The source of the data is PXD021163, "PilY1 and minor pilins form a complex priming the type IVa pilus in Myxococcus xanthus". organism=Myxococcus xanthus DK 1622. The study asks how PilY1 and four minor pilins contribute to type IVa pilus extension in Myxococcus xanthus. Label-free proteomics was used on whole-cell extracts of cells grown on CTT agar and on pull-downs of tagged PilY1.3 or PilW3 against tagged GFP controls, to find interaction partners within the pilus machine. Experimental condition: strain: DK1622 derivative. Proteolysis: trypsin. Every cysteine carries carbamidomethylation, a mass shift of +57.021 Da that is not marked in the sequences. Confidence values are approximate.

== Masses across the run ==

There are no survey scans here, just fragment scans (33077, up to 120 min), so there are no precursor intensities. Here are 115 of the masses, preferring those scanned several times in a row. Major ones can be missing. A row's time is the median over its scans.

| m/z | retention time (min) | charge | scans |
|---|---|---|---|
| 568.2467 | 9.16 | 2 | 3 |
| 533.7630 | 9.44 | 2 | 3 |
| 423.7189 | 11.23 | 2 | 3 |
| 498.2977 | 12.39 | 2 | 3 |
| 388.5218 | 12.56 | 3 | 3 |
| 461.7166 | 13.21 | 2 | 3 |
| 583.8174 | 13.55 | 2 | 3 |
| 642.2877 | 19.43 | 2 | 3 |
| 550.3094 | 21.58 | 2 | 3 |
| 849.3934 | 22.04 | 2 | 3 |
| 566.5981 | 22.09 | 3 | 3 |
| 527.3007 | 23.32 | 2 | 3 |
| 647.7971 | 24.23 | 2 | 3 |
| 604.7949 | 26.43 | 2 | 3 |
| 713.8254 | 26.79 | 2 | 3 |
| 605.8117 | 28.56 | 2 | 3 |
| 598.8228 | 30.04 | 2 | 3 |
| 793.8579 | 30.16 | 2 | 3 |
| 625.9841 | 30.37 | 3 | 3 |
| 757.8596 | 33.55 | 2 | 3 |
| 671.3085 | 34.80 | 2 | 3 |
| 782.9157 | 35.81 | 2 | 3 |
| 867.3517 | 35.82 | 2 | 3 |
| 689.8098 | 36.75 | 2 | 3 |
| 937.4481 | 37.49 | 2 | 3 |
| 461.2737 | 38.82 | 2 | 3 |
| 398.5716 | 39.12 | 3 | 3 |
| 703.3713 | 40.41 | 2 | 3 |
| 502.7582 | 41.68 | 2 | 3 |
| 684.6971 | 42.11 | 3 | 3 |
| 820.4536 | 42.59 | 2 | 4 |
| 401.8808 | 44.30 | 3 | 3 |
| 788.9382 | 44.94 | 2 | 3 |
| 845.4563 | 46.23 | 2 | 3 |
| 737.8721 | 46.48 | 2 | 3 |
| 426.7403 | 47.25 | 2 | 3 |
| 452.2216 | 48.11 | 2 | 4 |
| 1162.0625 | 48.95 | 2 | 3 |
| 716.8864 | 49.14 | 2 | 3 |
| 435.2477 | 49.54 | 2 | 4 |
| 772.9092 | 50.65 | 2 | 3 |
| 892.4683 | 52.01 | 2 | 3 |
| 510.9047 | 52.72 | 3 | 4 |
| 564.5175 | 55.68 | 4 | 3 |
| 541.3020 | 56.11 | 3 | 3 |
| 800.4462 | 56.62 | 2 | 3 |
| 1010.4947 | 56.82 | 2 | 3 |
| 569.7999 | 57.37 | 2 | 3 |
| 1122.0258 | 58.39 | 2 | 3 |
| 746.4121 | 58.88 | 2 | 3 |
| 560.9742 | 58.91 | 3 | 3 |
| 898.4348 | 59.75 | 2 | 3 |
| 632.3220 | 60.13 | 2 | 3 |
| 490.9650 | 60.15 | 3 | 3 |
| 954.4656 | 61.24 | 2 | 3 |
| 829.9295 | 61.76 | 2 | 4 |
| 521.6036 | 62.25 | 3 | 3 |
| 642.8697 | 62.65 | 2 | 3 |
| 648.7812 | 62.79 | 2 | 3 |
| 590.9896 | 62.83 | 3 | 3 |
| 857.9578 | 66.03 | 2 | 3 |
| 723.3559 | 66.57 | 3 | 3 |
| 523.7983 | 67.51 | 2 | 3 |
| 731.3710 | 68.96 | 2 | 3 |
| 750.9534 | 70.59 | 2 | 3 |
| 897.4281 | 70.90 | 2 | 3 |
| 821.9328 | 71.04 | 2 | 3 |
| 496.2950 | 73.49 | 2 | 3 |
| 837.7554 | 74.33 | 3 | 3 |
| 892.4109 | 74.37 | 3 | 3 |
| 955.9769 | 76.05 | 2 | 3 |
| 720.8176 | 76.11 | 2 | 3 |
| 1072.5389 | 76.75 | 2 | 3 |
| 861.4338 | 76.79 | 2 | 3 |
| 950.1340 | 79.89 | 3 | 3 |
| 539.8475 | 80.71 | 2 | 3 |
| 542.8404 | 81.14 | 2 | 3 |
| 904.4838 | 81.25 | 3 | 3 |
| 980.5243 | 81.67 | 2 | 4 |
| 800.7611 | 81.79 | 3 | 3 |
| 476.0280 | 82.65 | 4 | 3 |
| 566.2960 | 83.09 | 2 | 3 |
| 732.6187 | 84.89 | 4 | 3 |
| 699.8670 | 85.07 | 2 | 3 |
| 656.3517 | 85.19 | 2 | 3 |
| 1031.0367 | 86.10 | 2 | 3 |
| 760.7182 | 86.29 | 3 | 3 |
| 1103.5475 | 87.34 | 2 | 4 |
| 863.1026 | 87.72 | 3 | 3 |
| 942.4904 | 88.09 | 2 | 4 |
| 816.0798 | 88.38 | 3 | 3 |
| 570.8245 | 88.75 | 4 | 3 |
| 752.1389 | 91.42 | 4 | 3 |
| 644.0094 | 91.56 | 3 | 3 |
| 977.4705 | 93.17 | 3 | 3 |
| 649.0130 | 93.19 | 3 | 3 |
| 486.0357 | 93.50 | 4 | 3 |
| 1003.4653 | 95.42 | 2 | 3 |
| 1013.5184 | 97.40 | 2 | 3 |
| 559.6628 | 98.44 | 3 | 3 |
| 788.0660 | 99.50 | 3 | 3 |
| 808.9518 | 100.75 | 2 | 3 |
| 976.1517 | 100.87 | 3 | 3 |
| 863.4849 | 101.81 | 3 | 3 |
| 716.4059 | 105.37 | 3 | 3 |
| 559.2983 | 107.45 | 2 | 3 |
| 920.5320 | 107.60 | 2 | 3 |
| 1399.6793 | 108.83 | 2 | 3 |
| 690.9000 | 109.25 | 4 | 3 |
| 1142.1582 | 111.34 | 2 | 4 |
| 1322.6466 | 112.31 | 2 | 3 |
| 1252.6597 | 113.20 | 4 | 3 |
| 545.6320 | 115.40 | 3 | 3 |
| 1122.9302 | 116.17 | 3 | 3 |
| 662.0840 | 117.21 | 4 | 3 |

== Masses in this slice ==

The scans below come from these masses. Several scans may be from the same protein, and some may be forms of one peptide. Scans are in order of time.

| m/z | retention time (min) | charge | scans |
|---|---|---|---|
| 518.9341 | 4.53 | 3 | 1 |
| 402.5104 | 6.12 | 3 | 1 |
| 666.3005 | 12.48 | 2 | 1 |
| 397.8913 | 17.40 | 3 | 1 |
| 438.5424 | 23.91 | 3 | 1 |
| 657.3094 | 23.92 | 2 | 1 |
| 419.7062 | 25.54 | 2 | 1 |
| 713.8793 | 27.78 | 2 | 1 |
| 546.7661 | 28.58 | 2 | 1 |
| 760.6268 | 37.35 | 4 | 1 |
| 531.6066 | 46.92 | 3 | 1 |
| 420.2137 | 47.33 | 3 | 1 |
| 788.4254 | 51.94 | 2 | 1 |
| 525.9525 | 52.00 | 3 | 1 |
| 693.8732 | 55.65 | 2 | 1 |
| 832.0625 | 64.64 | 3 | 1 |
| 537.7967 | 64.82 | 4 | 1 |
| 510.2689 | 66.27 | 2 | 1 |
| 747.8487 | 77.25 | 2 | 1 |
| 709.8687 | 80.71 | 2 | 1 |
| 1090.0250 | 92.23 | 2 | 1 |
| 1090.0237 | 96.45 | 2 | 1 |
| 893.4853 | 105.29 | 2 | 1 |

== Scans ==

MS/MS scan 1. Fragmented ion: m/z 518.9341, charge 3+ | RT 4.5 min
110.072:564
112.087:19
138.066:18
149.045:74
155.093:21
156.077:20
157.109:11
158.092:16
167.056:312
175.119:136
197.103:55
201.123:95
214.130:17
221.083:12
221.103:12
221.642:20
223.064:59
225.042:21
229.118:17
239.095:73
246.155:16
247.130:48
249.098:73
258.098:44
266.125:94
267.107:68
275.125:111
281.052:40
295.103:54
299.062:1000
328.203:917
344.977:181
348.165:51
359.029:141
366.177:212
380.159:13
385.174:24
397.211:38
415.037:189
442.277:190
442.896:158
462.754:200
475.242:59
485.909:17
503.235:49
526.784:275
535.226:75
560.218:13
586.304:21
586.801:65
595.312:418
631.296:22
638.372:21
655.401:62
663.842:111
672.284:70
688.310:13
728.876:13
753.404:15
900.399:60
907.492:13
Top hit: VEHHQGPDGRPVAR, 0.99
Protein: Alpha-1,4 glucan phosphorylase (glgP, Q1D055)
Peak identities: 110.072 imm(H) | 112.087 imm(R-17) | 157.109 y1-18 | 158.092 y1-17 | 175.119 y1 | 201.123 a2 | 214.130 internal GR | 221.642 y4(2+) | 229.118 b2 | 246.155 y2 | 247.130 internal HH-28 | 249.098 internal EH-18 | 266.125 internal HQ | 267.107 internal EH | 275.125 internal HH | 328.203 y6(2+) | 348.165 b3-18 | 366.177 b3 | 397.211 y11(3+) | 442.277 y4 | 442.896 y12(3+) | 462.754 y9(2+) | 475.242 a4 | 485.909 y13(3+) | 503.235 b4 | 526.784 y10(2+) | 586.304 y11-18(2+) | 586.801 y11-17(2+) | 595.312 y11(2+) | 631.296 b5 | 638.372 y6-17 | 655.401 y6 | 663.842 y12(2+) | 688.310 b6 | 753.404 y7-17 | 900.399 b8

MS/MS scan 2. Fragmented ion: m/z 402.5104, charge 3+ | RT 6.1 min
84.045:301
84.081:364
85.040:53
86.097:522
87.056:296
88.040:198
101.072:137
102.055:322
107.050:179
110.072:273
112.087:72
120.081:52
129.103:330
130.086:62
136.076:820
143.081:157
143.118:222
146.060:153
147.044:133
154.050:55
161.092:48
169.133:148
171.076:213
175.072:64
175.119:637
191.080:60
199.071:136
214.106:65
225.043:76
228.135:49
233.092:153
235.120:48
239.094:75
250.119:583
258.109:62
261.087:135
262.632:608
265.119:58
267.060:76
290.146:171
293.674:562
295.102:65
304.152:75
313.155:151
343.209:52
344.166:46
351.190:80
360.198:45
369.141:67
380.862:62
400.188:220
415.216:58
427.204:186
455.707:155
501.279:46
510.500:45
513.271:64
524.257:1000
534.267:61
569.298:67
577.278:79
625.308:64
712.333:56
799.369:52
Top hit: NYESSTPHDR, 0.99
Protein: Alpha-1,4 glucan phosphorylase (glgP, Q1D055)
Peak identities: 84.045 imm(E-18) | 87.056 a1 | 88.040 imm(D) | 102.055 imm(E) | 110.072 imm(H) | 112.087 imm(R-17) | 136.076 imm(Y) | 175.072 internal SS | 175.119 y1 | 214.106 y3(2+) | 235.120 internal PH | 250.119 a2 | 261.087 b2-17 | 262.632 y4(2+) | 290.146 y2 | 304.152 y5-18(2+) | 313.155 y5(2+) | 400.188 y7(2+) | 427.204 y3 | 455.707 y8-18(2+) | 524.257 y4 | 625.308 y5 | 712.333 y6 | 799.369 y7

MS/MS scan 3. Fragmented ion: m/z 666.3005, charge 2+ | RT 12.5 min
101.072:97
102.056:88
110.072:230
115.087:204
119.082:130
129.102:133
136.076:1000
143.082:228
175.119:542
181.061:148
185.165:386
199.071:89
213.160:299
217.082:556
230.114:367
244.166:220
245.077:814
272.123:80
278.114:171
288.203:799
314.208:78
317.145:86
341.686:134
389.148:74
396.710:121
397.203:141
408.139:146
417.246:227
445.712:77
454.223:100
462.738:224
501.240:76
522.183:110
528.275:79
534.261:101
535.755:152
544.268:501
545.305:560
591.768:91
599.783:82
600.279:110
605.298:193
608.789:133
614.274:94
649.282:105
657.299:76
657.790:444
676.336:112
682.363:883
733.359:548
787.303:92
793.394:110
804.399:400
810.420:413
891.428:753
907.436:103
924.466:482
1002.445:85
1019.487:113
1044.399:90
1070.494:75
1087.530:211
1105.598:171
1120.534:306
Top hit: DEYNQHQELR, 0.99
Protein: Alpha-1,4 glucan phosphorylase (glgP, Q1D055)
Peak identities: 101.072 imm(Q) | 102.056 imm(E) | 110.072 imm(H) | 136.076 imm(Y) | 175.119 y1 | 217.082 a2 | 245.077 b2 | 278.114 internal YN | 288.203 y2 | 341.686 y5(2+) | 396.710 y6-18(2+) | 397.203 y6-17(2+) | 408.139 b3 | 417.246 y3 | 454.223 y7-17(2+) | 462.738 y7(2+) | 522.183 b4 | 528.275 y4-17 | 535.755 y8-17(2+) | 544.268 y8(2+) | 545.305 y4 | 599.783 y9-18(2+) | 600.279 y9-17(2+) | 608.789 y9(2+) | 657.299 precursor-18(2+) | 657.790 precursor-17(2+) | 682.363 y5 | 787.303 b6 | 793.394 y6-17 | 810.420 y6 | 907.436 y7-17 | 924.466 y7 | 1044.399 b8 | 1070.494 y8-17 | 1087.530 y8

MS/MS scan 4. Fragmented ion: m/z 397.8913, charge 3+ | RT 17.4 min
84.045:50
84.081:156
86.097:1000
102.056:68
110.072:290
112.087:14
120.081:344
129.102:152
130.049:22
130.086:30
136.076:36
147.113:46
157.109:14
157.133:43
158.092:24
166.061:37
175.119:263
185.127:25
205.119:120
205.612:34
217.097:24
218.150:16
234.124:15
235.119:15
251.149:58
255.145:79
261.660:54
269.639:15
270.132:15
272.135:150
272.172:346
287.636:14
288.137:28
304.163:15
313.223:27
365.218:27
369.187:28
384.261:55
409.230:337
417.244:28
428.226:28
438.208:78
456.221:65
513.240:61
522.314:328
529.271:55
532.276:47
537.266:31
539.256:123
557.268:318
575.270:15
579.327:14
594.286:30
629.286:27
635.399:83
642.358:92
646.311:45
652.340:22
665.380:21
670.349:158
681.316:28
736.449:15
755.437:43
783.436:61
Top hit: RDPSTIIHPR, 0.99
Protein: Alpha-1,4 glucan phosphorylase (glgP, Q1D055)
Peak identities: 86.097 imm(L/I) | 110.072 imm(H) | 112.087 imm(R-17) | 157.109 y1-18 | 158.092 y1-17 | 175.119 y1 | 205.119 y3(2+) | 235.119 internal HP | 251.149 internal IH | 255.145 y2-17 | 261.660 y4(2+) | 270.132 b5-18(2+) | 272.135 b2 | 272.172 y2 | 369.187 b3 | 409.230 y3 | 428.226 a4 | 438.208 b4-18 | 456.221 b4 | 522.314 y4 | 529.271 a5 | 539.256 b5-18 | 557.268 b5 | 635.399 y5 | 642.358 a6 | 652.340 b6-18 | 670.349 b6 | 736.449 y6 | 755.437 a7 | 783.436 b7

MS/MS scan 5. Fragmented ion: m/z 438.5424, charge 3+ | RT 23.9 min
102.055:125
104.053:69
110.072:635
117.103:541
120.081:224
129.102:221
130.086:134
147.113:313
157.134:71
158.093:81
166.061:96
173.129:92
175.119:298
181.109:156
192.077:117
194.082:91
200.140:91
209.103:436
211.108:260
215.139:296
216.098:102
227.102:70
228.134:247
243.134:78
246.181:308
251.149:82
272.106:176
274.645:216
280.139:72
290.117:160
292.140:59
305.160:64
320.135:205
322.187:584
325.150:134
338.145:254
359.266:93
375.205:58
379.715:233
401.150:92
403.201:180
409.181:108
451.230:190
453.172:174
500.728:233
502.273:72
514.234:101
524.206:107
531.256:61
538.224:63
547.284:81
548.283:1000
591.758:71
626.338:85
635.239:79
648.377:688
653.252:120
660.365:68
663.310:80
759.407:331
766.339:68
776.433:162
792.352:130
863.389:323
Top hit: LEAHAEDPEFR, 0.99
Protein: Alpha-1,4 glucan phosphorylase (glgP, Q1D055)
Peak identities: 102.055 imm(E) | 110.072 imm(H) | 120.081 imm(F) | 158.093 y1-17 | 175.119 y1 | 215.139 a2 | 243.134 b2 | 274.645 y4(2+) | 280.139 internal AHA | 305.160 y2-17 | 320.135 internal EAH-18 | 322.187 y2 | 338.145 internal EAH | 409.181 internal EAHA | 451.230 b4 | 453.172 internal HAED | 500.728 y8(2+) | 531.256 y4-17 | 548.283 y4 | 591.758 y10-18(2+) | 663.310 y5 | 766.339 b7 | 792.352 y6 | 863.389 b8

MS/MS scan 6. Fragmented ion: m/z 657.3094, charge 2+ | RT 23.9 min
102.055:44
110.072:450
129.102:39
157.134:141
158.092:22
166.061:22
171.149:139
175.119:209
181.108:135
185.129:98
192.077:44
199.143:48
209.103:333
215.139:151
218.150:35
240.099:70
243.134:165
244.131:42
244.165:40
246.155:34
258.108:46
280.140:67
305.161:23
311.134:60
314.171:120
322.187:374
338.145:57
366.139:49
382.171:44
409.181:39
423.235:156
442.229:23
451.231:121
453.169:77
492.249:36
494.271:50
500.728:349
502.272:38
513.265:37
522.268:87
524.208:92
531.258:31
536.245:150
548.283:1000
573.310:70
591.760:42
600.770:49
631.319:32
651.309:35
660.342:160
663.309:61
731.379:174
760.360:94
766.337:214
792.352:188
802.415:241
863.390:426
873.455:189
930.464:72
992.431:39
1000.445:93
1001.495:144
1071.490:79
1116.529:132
The same neutral mass as scan 5, at another charge and at about the same time. The peaks in common include that scan's b7, b8, y1, y2, y4, y5, y6 and y8(2+).
Top hit: LEAHAEDPEFR, 0.99
Protein: Alpha-1,4 glucan phosphorylase (glgP, Q1D055)
Peak identities: 102.055 imm(E) | 110.072 imm(H) | 158.092 y1-17 | 175.119 y1 | 181.108 internal AH-28 | 209.103 internal AH | 215.139 a2 | 243.134 b2 | 280.140 internal AHA | 305.161 y2-17 | 314.171 b3 | 322.187 y2 | 338.145 internal EAH | 409.181 internal EAHA | 423.235 a4 | 451.231 b4 | 453.169 internal HAED | 494.271 a5 | 500.728 y8(2+) | 522.268 b5 | 531.258 y4-17 | 536.245 y9(2+) | 548.283 y4 | 591.760 y10-18(2+) | 600.770 y10(2+) | 651.309 b6 | 663.309 y5 | 766.337 b7 | 792.352 y6 | 863.390 b8 | 992.431 b9 | 1000.445 y8 | 1071.490 y9
Likely co-fragmented peptide: VVDAGIEQGEAAR, 2+, precursor 657.84. Ions: 199.143 b2 | 246.155 y2 | 442.229 b5 | 631.319 y6 | 760.360 y7 | 930.464 y9 | 1001.495 y10 | 1116.529 y11

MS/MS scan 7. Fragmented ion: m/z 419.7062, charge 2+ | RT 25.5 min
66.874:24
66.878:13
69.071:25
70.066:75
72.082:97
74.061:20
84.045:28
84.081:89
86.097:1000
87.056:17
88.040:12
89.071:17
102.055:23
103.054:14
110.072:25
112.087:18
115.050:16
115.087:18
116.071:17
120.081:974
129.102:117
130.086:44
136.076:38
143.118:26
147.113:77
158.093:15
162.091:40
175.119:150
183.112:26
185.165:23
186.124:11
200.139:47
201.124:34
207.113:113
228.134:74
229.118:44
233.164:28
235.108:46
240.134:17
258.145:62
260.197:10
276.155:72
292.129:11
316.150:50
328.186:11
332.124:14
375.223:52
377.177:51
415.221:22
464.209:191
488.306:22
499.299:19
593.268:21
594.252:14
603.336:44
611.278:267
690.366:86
Top hit: GGIFSSDR, 0.99
Protein: Alpha-1,4 glucan phosphorylase (glgP, Q1D055)
Peak identities: 86.097 imm(L/I) | 87.056 a2 | 88.040 imm(D) | 112.087 imm(R-17) | 115.050 b2 | 120.081 imm(F) | 158.093 y1-17 | 175.119 y1 | 200.139 a3 | 207.113 internal FS-28 | 228.134 b3 | 235.108 internal FS | 377.177 y3 | 464.209 y4 | 593.268 y5-18 | 594.252 y5-17 | 611.278 y5

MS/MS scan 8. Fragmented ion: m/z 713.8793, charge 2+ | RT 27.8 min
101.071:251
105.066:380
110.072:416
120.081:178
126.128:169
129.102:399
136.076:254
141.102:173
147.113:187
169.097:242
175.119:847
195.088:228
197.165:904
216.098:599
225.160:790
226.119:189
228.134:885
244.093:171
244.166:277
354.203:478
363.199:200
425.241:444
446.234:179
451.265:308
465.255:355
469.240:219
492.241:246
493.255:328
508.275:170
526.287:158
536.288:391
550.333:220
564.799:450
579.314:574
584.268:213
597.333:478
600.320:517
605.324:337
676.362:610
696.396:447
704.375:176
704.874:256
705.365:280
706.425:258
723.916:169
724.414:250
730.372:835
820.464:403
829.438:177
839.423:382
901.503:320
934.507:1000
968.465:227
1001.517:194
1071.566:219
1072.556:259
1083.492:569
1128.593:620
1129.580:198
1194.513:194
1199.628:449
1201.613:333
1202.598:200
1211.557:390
Top hit: GAVAGHNNGVVYIR, 0.90
Peak identities: 101.071 a2 | 110.072 imm(H) | 136.076 imm(Y) | 175.119 y1 | 228.134 b3 | 451.265 y3 | 465.255 a6 | 493.255 b6 | 536.288 y9(2+) | 550.333 y4 | 564.799 y10(2+) | 600.320 y11(2+) | 704.874 precursor-18(2+) | 705.365 precursor-17(2+) | 706.425 y6 | 820.464 y7 | 934.507 y8 | 1071.566 y9 | 1128.593 y10 | 1199.628 y11
Likely co-fragmented peptide: SQQDEYALESTR, 2+, precursor 713.82. Ions: 216.098 b2 | 363.199 y3 | 492.241 y4 | 605.324 y5 | 676.362 y6 | 839.423 y7 | 968.465 y8 | 1083.492 y9 | 1211.557 y10

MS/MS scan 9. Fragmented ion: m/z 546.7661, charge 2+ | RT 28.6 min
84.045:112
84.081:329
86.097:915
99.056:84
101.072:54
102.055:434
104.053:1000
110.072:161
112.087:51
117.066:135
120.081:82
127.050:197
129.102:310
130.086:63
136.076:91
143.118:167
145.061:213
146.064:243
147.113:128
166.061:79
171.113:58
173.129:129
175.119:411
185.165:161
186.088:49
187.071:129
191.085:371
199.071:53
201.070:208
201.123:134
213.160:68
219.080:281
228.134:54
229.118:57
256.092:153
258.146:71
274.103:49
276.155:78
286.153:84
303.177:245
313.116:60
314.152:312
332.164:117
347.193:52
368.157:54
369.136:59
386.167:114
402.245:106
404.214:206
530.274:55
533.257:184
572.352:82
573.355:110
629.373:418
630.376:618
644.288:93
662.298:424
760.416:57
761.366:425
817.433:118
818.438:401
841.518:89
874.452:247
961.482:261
Top hit: MSLVEEGAEK, 0.99
Protein: Alpha-1,4 glucan phosphorylase (glgP, Q1D055)
Peak identities: 84.045 imm(E-18) | 84.081 imm(K-17) | 86.097 imm(L/I) | 102.055 imm(E) | 104.053 imm(M) | 129.102 y1-18 | 130.086 y1-17 | 147.113 y1 | 173.129 internal SL-28 | 185.165 internal LV-28 | 187.071 internal EG | 191.085 a2 | 201.070 b2-18 | 201.123 internal SL | 213.160 internal LV | 219.080 b2 | 229.118 internal VE | 258.146 y2-18 | 276.155 y2 | 314.152 b3-18 | 332.164 b3 | 347.193 y3 | 404.214 y4 | 533.257 y5 | 644.288 y6-18 | 662.298 y6 | 761.366 y7 | 874.452 y8 | 961.482 y9

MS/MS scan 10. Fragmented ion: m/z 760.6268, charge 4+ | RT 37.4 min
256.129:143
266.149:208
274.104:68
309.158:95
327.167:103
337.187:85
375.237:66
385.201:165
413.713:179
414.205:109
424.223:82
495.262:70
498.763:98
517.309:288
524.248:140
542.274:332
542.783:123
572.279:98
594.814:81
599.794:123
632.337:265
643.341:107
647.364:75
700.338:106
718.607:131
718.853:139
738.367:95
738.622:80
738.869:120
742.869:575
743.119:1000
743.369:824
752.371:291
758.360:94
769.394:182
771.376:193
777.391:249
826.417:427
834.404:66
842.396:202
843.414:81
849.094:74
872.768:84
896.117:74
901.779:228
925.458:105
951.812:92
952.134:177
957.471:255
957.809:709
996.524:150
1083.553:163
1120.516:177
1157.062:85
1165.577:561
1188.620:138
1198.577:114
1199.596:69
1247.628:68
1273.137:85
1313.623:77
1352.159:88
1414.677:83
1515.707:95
Top hit: APPASASQPPRPAQPATTDDSGLGHDAASLR, 0.99
Protein: Alpha-1,4 glucan phosphorylase (glgP, Q1D055)
Peak identities: 256.129 internal PAS | 266.149 b3 | 327.167 internal PASA | 337.187 b4 | 375.237 y3 | 385.201 y7(2+) | 413.713 y8(2+) | 424.223 b5 | 495.262 b6 | 498.763 y10(2+) | 517.309 y5 | 542.274 y11(2+) | 599.794 y12(2+) | 632.337 y6 | 647.364 internal PPRPAQ | 718.607 y29(4+) | 718.853 y29(4+) M+1 | 742.869 y30(4+) | 743.119 y30(4+) M+1 | 743.369 y30(4+) M+2 | 752.371 y7-17 | 758.360 y15(2+) | 769.394 y7 | 777.391 y23(3+) | 826.417 y8 | 842.396 y17(2+) | 849.094 y25(3+) | 872.768 y26(3+) | 901.779 y27(3+) | 925.458 y28(3+) | 957.809 y29(3+) | 996.524 y10 | 1083.553 y11 | 1157.062 y23-17(2+) | 1165.577 y23(2+) | 1198.577 y12 | 1273.137 y25(2+) | 1313.623 y13 | 1352.159 y27(2+) | 1414.677 y14 | 1515.707 y15

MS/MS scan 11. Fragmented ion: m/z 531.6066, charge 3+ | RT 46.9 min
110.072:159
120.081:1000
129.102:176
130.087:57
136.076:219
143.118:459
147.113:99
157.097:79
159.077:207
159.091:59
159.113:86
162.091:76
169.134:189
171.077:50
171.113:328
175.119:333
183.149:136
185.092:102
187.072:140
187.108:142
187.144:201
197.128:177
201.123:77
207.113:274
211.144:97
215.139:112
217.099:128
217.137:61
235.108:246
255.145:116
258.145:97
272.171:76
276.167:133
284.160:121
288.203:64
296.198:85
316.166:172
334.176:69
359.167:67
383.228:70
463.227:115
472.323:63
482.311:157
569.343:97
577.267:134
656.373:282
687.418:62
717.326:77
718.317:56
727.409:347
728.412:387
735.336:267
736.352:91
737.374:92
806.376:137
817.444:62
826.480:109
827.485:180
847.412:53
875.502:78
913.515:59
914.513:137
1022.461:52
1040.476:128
Top hit: AVSPVVSFAGTNSNSR, 0.99
Protein: Lipoprotein (MXAN_2710, Q1D8U6)
Peak identities: 120.081 imm(F) | 143.118 a2 | 171.113 b2 | 175.119 y1 | 258.145 b3 | 284.160 internal VSP | 296.198 internal PVV | 316.166 internal VSF-18 | 334.176 internal VSF | 359.167 y3-17 | 383.228 internal VSPV | 463.227 y4 | 577.267 y5 | 717.326 y7-18 | 718.317 y7-17 | 735.336 y7 | 806.376 y8 | 1022.461 y10-18 | 1040.476 y10

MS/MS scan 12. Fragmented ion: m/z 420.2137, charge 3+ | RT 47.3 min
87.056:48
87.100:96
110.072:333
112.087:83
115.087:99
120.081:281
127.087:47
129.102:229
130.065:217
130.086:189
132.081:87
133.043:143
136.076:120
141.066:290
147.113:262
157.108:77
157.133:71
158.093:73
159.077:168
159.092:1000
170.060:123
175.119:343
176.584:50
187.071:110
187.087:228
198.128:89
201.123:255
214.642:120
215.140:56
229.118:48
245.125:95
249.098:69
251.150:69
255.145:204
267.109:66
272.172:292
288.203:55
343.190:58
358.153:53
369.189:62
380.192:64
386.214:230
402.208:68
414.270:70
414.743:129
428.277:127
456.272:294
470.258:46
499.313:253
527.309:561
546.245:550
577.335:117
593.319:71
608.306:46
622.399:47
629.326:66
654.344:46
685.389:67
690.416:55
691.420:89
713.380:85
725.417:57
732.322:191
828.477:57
Top hit: RWLAWCNPR, 0.99
Protein: Alpha-1,4 glucan phosphorylase (glgP, Q1D055)
Peak identities: 87.056 imm(N) | 112.087 imm(R-17) | 133.043 imm(C(cam)) | 157.108 y1-18 | 158.093 y1-17 | 159.092 imm(W) | 175.119 y1 | 255.145 y2-17 | 272.172 y2 | 343.190 b2 | 358.153 y5-17(2+) | 369.189 y3-17 | 386.214 y3 | 428.277 a3 | 456.272 b3 | 499.313 a4 | 527.309 b4 | 546.245 y4 | 732.322 y5

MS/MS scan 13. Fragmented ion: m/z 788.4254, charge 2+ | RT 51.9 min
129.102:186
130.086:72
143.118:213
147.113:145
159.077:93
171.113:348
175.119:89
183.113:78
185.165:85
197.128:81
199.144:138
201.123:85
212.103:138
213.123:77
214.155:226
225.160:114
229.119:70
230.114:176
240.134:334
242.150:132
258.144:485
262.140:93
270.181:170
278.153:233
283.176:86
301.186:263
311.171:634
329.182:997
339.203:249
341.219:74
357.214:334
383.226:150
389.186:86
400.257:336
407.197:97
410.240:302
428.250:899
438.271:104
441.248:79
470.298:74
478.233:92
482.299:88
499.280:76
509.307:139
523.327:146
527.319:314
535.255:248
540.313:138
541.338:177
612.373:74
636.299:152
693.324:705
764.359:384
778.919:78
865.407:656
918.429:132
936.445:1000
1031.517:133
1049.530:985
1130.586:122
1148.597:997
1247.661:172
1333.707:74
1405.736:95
Top hit: VASAVVIATAGTGAEMK, 0.99
Protein: Lipoprotein (MXAN_2710, Q1D8U6)
Peak identities: 129.102 y1-18 | 130.086 y1-17 | 143.118 a2 | 147.113 y1 | 159.077 internal AS | 171.113 b2 | 199.144 internal VV | 212.103 internal ASA-18 | 230.114 internal ASA | 240.134 b3-18 | 258.144 b3 | 270.181 internal AVV | 278.153 y2 | 301.186 a4 | 311.171 b4-18 | 329.182 b4 | 357.214 internal SAVV | 389.186 y3-18 | 400.257 a5 | 407.197 y3 | 410.240 b5-18 | 428.250 b5 | 478.233 y4 | 509.307 b6-18 | 527.319 b6 | 535.255 y5 | 636.299 y6 | 693.324 y7 | 764.359 y8 | 865.407 y9 | 918.429 y10-18 | 936.445 y10 | 1031.517 y11-18 | 1049.530 y11 | 1130.586 y12-18 | 1148.597 y12 | 1247.661 y13 | 1405.736 y15

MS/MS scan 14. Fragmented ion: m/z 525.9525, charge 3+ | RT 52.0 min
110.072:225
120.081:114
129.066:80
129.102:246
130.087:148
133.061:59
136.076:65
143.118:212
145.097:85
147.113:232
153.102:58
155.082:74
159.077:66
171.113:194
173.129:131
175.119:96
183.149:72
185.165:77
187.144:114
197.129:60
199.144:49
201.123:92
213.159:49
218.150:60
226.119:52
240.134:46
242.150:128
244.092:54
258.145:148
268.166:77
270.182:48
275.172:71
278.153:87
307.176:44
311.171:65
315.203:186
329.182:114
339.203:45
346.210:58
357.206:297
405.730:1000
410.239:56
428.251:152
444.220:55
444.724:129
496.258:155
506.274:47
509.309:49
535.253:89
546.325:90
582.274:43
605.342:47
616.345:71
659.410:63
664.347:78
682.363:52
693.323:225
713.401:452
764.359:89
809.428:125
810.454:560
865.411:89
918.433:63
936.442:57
The same neutral mass as scan 13, in a different charge state and at about the same time. Shared peaks include that scan's b5, y1, y2, y5, y7, y8, y9 and y10.
Top hit: VASAVVIATAGTGAEMK, 0.99
Protein: Lipoprotein (MXAN_2710, Q1D8U6)
Peak identities: 129.102 y1-18 | 130.087 y1-17 | 143.118 a2 | 147.113 y1 | 153.102 b2-18 | 171.113 b2 | 240.134 b3-18 | 258.145 b3 | 270.182 internal AVV | 278.153 y2 | 311.171 b4-18 | 329.182 b4 | 410.239 b5-18 | 428.251 b5 | 509.309 b6-18 | 535.253 y5 | 693.323 y7 | 764.359 y8 | 865.411 y9 | 918.433 y10-18 | 936.442 y10
Likely co-fragmented peptide: GALPPGLMPAK, 2+, precursor 526.30. Ions: 129.066 b2 | 218.150 y2 | 242.150 b3 | 315.203 y3 | 339.203 b4 | 616.345 y6 | 713.401 y7 | 810.454 y8

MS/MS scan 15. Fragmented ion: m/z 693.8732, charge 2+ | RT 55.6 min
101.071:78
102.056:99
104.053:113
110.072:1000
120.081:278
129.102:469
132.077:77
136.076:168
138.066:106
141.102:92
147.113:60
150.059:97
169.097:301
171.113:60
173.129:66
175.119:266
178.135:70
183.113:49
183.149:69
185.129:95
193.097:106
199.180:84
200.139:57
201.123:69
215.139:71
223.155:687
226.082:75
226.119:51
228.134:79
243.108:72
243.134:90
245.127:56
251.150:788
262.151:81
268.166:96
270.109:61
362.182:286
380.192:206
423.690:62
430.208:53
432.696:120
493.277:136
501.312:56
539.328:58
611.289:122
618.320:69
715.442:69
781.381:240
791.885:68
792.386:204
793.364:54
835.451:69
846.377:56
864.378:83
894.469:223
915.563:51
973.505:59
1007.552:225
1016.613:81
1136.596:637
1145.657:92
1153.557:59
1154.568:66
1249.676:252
Top hit: HLEIIYEINSR, 0.99
Protein: Alpha-1,4 glucan phosphorylase (glgP, Q1D055)
Peak identities: 102.056 imm(E) | 110.072 imm(H) | 136.076 imm(Y) | 175.119 y1 | 200.139 internal IN-28 | 215.139 internal LE-28 | 223.155 a2 | 228.134 internal IN | 243.134 internal LE | 245.127 y2-17 | 251.150 b2 | 262.151 y2 | 362.182 b3-18 | 380.192 b3 | 493.277 b4 | 618.320 y5 | 781.381 y6 | 894.469 y7 | 1007.552 y8 | 1136.596 y9 | 1249.676 y10

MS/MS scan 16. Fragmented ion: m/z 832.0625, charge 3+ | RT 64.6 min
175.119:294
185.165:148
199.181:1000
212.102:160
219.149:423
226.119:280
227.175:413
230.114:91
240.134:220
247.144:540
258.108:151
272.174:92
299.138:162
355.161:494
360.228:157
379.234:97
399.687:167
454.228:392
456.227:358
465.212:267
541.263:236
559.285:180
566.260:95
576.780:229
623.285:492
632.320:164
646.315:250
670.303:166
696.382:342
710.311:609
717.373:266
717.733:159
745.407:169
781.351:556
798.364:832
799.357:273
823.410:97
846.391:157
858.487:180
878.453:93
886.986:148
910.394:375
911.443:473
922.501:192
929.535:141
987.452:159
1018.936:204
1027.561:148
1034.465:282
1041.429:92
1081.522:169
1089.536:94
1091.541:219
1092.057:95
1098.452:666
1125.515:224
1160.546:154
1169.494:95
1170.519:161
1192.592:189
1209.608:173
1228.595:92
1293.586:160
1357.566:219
Top hit: IIPAADVSEQISTAGMEASGTGNM(+15.99)K, 0.90
Protein: Alpha-1,4 glucan phosphorylase (glgP, Q1D055)
Peak identities: 199.181 a2 | 212.102 internal TAG-18 | 227.175 b2 | 230.114 internal TAG | 240.134 internal PAA | 258.108 internal AAD | 355.161 internal PAAD | 454.228 internal PAADV | 465.212 y4 | 541.263 internal PAADVS | 559.285 y6-64 | 566.260 y5 | 623.285 y6 | 646.315 y7-64 | 710.311 y7 | 781.351 y8 | 846.391 y9-64 | 878.453 b9-18 | 910.394 y9 | 1041.429 y10 | 1098.452 y11 | 1125.515 y23-18(2+) | 1169.494 y12 | 1357.566 y14

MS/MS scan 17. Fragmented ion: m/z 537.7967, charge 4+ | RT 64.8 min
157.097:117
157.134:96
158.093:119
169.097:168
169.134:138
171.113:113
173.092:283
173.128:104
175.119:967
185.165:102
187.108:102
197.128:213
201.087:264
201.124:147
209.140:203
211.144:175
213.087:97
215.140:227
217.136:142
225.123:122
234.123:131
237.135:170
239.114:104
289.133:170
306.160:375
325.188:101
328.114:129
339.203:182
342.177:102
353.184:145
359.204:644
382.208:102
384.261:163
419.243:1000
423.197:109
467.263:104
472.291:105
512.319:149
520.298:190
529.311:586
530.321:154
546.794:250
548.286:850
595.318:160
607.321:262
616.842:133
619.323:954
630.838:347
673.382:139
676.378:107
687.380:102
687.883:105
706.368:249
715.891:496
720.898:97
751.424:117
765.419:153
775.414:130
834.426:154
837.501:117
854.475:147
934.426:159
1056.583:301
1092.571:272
Top hit: KAAIQLNDTHPAIGVAELMR, 0.99
Protein: Alpha-1,4 glucan phosphorylase (glgP, Q1D055)
Peak identities: 157.097 internal GV | 158.093 y1-17 | 169.097 internal PA | 171.113 internal IG | 173.092 internal AE-28 | 175.119 y1 | 201.087 internal AE | 239.114 internal TH | 289.133 y2-17 | 306.160 y2 | 339.203 internal PAIG | 384.261 b4 | 419.243 y3 | 512.319 b5 | 546.794 b10(2+) | 548.286 y4 | 595.318 b11(2+) | 619.323 y5 | 630.838 b12(2+) | 687.380 b13(2+) | 687.883 b13(2+) M+1 | 715.891 b14(2+) | 765.419 b15(2+) | 775.414 y7 | 854.475 b8 | 1056.583 y10 | 1092.571 b10

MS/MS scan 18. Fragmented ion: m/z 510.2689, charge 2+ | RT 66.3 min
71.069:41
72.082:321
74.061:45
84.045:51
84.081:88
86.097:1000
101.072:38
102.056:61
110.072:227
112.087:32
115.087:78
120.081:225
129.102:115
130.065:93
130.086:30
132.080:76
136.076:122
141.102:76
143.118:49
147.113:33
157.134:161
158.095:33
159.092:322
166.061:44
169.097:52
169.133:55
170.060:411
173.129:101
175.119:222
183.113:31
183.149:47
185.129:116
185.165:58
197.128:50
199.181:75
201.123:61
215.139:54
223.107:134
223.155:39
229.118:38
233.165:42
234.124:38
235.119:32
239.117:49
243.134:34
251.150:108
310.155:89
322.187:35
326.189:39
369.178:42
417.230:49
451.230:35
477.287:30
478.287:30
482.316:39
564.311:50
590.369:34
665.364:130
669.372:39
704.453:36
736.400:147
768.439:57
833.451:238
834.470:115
Top hit: WPATLFER, 0.99
Protein: Alpha-1,4 glucan phosphorylase (glgP, Q1D055)
Peak identities: 74.061 imm(T) | 84.045 imm(E-18) | 86.097 imm(L/I) | 102.056 imm(E) | 112.087 imm(R-17) | 120.081 imm(F) | 158.095 y1-17 | 159.092 imm(W) | 175.119 y1 | 417.230 y7(2+) | 451.230 y3 | 564.311 y4 | 665.364 y5 | 736.400 y6 | 833.451 y7

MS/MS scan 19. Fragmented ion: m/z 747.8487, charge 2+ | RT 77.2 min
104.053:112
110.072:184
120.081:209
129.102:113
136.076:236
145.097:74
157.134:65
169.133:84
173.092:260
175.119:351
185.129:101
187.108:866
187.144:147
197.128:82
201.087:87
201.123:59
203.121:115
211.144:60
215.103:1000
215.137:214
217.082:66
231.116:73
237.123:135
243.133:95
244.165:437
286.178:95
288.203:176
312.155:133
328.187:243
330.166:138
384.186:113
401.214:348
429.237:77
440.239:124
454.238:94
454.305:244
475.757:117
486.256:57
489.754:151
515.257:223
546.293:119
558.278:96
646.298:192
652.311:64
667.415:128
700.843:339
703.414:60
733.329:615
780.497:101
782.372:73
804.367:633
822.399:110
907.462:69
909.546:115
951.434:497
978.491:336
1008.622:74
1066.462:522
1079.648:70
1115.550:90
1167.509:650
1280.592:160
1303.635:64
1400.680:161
Top hit: DVLTDFASMNPER, 0.98
Protein: Alpha-1,4 glucan phosphorylase (glgP, Q1D055)
Peak identities: 104.053 imm(M) | 120.081 imm(F) | 175.119 y1 | 187.108 a2 | 187.144 internal LT-28 | 197.128 internal LT-18 | 215.103 b2 | 215.137 internal LT | 217.082 internal TD | 312.155 internal LTD-18 | 328.187 b3 | 330.166 internal LTD | 384.186 y3-17 | 401.214 y3 | 429.237 b4 | 515.257 y4 | 646.298 y5 | 733.329 y6 | 804.367 y7 | 951.434 y8 | 1066.462 y9 | 1167.509 y10 | 1280.592 y11
Likely co-fragmented peptide: AEAHKDALAALMVTYPSTHGVFEEEIR, 4+, precursor 747.12. Ions: 201.087 b2 | 288.203 y2 | 822.399 y6 | 907.462 b9 | 978.491 y8 | 1115.550 y9 | 1303.635 y11 | 1400.680 y12

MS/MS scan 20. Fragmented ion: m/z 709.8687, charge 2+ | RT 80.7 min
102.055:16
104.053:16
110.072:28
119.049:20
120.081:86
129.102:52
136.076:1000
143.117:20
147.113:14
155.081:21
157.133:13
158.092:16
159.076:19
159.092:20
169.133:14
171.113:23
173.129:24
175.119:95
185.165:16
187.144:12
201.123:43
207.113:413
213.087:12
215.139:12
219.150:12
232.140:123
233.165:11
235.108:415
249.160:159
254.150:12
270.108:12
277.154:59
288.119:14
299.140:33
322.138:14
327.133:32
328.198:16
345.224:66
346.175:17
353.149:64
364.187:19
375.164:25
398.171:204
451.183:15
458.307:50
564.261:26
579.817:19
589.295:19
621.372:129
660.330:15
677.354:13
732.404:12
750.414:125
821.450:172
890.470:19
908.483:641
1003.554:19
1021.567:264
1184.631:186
Top hit: AYYLSAEYLLGR, 0.99
Protein: Alpha-1,4 glucan phosphorylase (glgP, Q1D055)
Peak identities: 102.055 imm(E) | 136.076 imm(Y) | 143.117 internal LG-28 | 158.092 y1-17 | 159.076 internal SA | 171.113 internal LG | 173.129 internal LS-28 | 175.119 y1 | 201.123 internal LS | 207.113 a2 | 232.140 y2 | 235.108 b2 | 249.160 internal YL-28 | 270.108 internal SAE-18 | 277.154 internal YL | 288.119 internal SAE | 299.140 internal YY-28 | 327.133 internal YY | 328.198 y3-17 | 345.224 y3 | 346.175 internal YLS-18 | 364.187 internal YLS | 398.171 b3 | 451.183 internal SAEY | 458.307 y4 | 621.372 y5 | 732.404 y6-18 | 750.414 y6 | 821.450 y7 | 890.470 y8-18 | 908.483 y8 | 1003.554 y9-18 | 1021.567 y9 | 1184.631 y10

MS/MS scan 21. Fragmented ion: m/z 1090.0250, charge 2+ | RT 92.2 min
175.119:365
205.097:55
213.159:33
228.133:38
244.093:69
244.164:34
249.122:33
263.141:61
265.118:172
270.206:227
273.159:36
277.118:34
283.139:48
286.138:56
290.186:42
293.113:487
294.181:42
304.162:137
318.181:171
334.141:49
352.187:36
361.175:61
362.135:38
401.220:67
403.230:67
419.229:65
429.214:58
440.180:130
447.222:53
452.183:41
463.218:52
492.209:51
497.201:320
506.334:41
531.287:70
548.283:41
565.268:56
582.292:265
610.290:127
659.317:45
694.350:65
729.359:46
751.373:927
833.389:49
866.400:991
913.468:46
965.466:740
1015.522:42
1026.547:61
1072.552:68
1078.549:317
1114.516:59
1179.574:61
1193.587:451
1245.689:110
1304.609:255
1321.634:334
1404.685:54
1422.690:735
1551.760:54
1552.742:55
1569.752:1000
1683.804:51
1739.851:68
Top hit: YEFGIFTQDIVDGYQVER, 0.99
Protein: Alpha-1,4 glucan phosphorylase (glgP, Q1D055)
Peak identities: 175.119 y1 | 205.097 internal FG | 213.159 internal IV | 228.133 internal QV | 244.093 internal QD | 249.122 internal FT | 265.118 a2 | 277.118 internal EF | 293.113 b2 | 304.162 y2 | 318.181 internal FGI | 334.141 internal EFG | 403.230 y3 | 419.229 internal GIFT | 440.180 b3 | 447.222 internal EFGI | 492.209 internal FTQD | 497.201 b4 | 531.287 y4 | 582.292 a5 | 610.290 b5 | 694.350 y5 | 751.373 y6 | 866.400 y7 | 965.466 y8 | 1078.549 y9 | 1193.587 y10 | 1304.609 y11-17 | 1321.634 y11 | 1404.685 y12-18 | 1422.690 y12 | 1551.760 y13-18 | 1552.742 y13-17 | 1569.752 y13 | 1739.851 y15

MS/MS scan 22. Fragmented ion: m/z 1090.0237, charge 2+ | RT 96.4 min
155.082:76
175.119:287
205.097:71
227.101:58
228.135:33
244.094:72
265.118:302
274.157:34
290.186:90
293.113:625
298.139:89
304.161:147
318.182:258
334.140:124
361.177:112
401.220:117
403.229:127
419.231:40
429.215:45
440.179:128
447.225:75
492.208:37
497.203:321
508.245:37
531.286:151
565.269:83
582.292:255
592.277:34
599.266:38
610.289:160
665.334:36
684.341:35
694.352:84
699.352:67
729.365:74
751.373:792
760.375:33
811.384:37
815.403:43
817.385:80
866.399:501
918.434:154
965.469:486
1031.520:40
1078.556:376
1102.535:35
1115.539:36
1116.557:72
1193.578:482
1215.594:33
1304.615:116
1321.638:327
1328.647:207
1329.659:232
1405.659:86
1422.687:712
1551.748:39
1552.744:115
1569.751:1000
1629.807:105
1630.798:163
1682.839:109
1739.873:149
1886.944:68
The same precursor as scan 21, but 4 min later. Shared peaks include that scan's y7, y8, y9, y10, y11, y12, y13 and y15.
Top hit: YEFGIFTQDIVDGYQVER, 0.99
Protein: Alpha-1,4 glucan phosphorylase (glgP, Q1D055)
Peak identities: 175.119 y1 | 205.097 internal FG | 228.135 internal QV | 244.094 internal QD | 265.118 a2 | 293.113 b2 | 304.161 y2 | 318.182 internal FGI | 334.140 internal EFG | 403.229 y3 | 419.231 internal GIFT | 440.179 b3 | 447.225 internal EFGI | 492.208 internal FTQD | 497.203 b4 | 531.286 y4 | 582.292 a5 | 592.277 b5-18 | 610.289 b5 | 694.352 y5 | 751.373 y6 | 866.399 y7 | 965.469 y8 | 1078.556 y9 | 1193.578 y10 | 1304.615 y11-17 | 1321.638 y11 | 1405.659 y12-17 | 1422.687 y12 | 1551.748 y13-18 | 1552.744 y13-17 | 1569.751 y13 | 1682.839 y14 | 1739.873 y15 | 1886.944 y16

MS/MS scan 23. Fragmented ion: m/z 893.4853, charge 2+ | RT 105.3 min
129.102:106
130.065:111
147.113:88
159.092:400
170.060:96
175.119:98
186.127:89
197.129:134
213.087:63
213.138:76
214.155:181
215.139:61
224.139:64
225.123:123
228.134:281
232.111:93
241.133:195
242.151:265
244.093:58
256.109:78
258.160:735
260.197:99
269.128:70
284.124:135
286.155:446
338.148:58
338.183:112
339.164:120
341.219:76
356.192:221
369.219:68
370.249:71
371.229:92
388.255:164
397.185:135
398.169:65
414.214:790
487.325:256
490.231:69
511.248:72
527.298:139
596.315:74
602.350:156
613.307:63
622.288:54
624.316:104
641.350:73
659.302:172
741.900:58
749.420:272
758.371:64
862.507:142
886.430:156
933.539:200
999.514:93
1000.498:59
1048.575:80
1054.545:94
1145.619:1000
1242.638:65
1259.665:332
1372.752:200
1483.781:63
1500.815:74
Top hit: WVQLNPDAIFDVQIK, 0.90
Protein: Alpha-1,4 glucan phosphorylase (glgP, Q1D055)
Peak identities: 129.102 y1-18 | 147.113 y1 | 159.092 imm(W) | 213.087 internal PD | 214.155 internal QL-28 | 228.134 internal VQ | 242.151 internal QL | 258.160 a2 | 260.197 y2 | 284.124 internal PDA | 286.155 b2 | 341.219 internal VQL | 356.192 internal QLN | 371.229 y3-17 | 388.255 y3 | 397.185 b3-17 | 398.169 internal NPDA | 414.214 b3 | 487.325 y4 | 490.231 internal FDVQ | 527.298 b4 | 602.350 y5 | 624.316 b5-17 | 659.302 internal PDAIFD | 741.900 y13-18(2+) | 749.420 y6 | 862.507 y7 | 933.539 y8 | 1048.575 y9 | 1145.619 y10 | 1242.638 y11-17 | 1259.665 y11 | 1372.752 y12 | 1483.781 y13-17 | 1500.815 y13

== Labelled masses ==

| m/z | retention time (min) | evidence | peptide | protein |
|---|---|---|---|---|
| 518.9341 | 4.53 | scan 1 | VEHHQGPDGRPVAR | glgP |
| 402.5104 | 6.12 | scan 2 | NYESSTPHDR | glgP |
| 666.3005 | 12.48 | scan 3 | DEYNQHQELR | glgP |
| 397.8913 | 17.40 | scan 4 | RDPSTIIHPR | glgP |
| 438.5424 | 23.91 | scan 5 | LEAHAEDPEFR | glgP |
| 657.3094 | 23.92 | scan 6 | LEAHAEDPEFR | glgP |
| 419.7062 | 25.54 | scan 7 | GGIFSSDR | glgP |
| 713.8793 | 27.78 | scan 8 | GAVAGHNNGVVYIR | - |
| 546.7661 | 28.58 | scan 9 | MSLVEEGAEK | glgP |
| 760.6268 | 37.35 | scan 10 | APPASASQPPRPAQPATTDDSGLGHDAASLR | glgP |
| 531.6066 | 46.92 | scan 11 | AVSPVVSFAGTNSNSR | Lipoprotein (Q1D8U6) |
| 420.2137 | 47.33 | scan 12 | RWLAWCNPR | glgP |
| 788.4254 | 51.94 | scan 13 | VASAVVIATAGTGAEMK | Lipoprotein (Q1D8U6) |
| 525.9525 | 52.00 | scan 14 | VASAVVIATAGTGAEMK | Lipoprotein (Q1D8U6) |
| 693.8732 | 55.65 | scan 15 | HLEIIYEINSR | glgP |
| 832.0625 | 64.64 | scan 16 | IIPAADVSEQISTAGMEASGTGNM(+15.99)K | glgP |
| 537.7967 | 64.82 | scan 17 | KAAIQLNDTHPAIGVAELMR | glgP |
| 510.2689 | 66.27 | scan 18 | WPATLFER | glgP |
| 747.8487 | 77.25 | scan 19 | DVLTDFASMNPER | glgP |
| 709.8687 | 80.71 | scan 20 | AYYLSAEYLLGR | glgP |
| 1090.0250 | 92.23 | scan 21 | YEFGIFTQDIVDGYQVER | glgP |
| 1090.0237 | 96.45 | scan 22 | YEFGIFTQDIVDGYQVER | glgP |
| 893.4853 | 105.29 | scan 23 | WVQLNPDAIFDVQIK | glgP |

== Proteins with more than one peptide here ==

- Scans 1, 2, 3, 4, 5, 6, 7, 9, 10, 12, 15, 16, 17, 18, 19, 20, 21, 22 and 23: 17 peptides of Alpha-1,4 glucan phosphorylase (glgP, Q1D055). These scans cover residues 2-32, 46-55, 86-97, 165-182, 210-223, 333-352, 388-395, 400-410, 429-438, 467-479, 491-499, 522-532, 555-569, 593-602, 656-680, 730-739 and 808-815 of its 834 residues.
- Scans 11, 13 and 14: 2 peptides of Lipoprotein (MXAN_2710, Q1D8U6). These scans cover residues 119-135 and 137-152 of its 531 residues.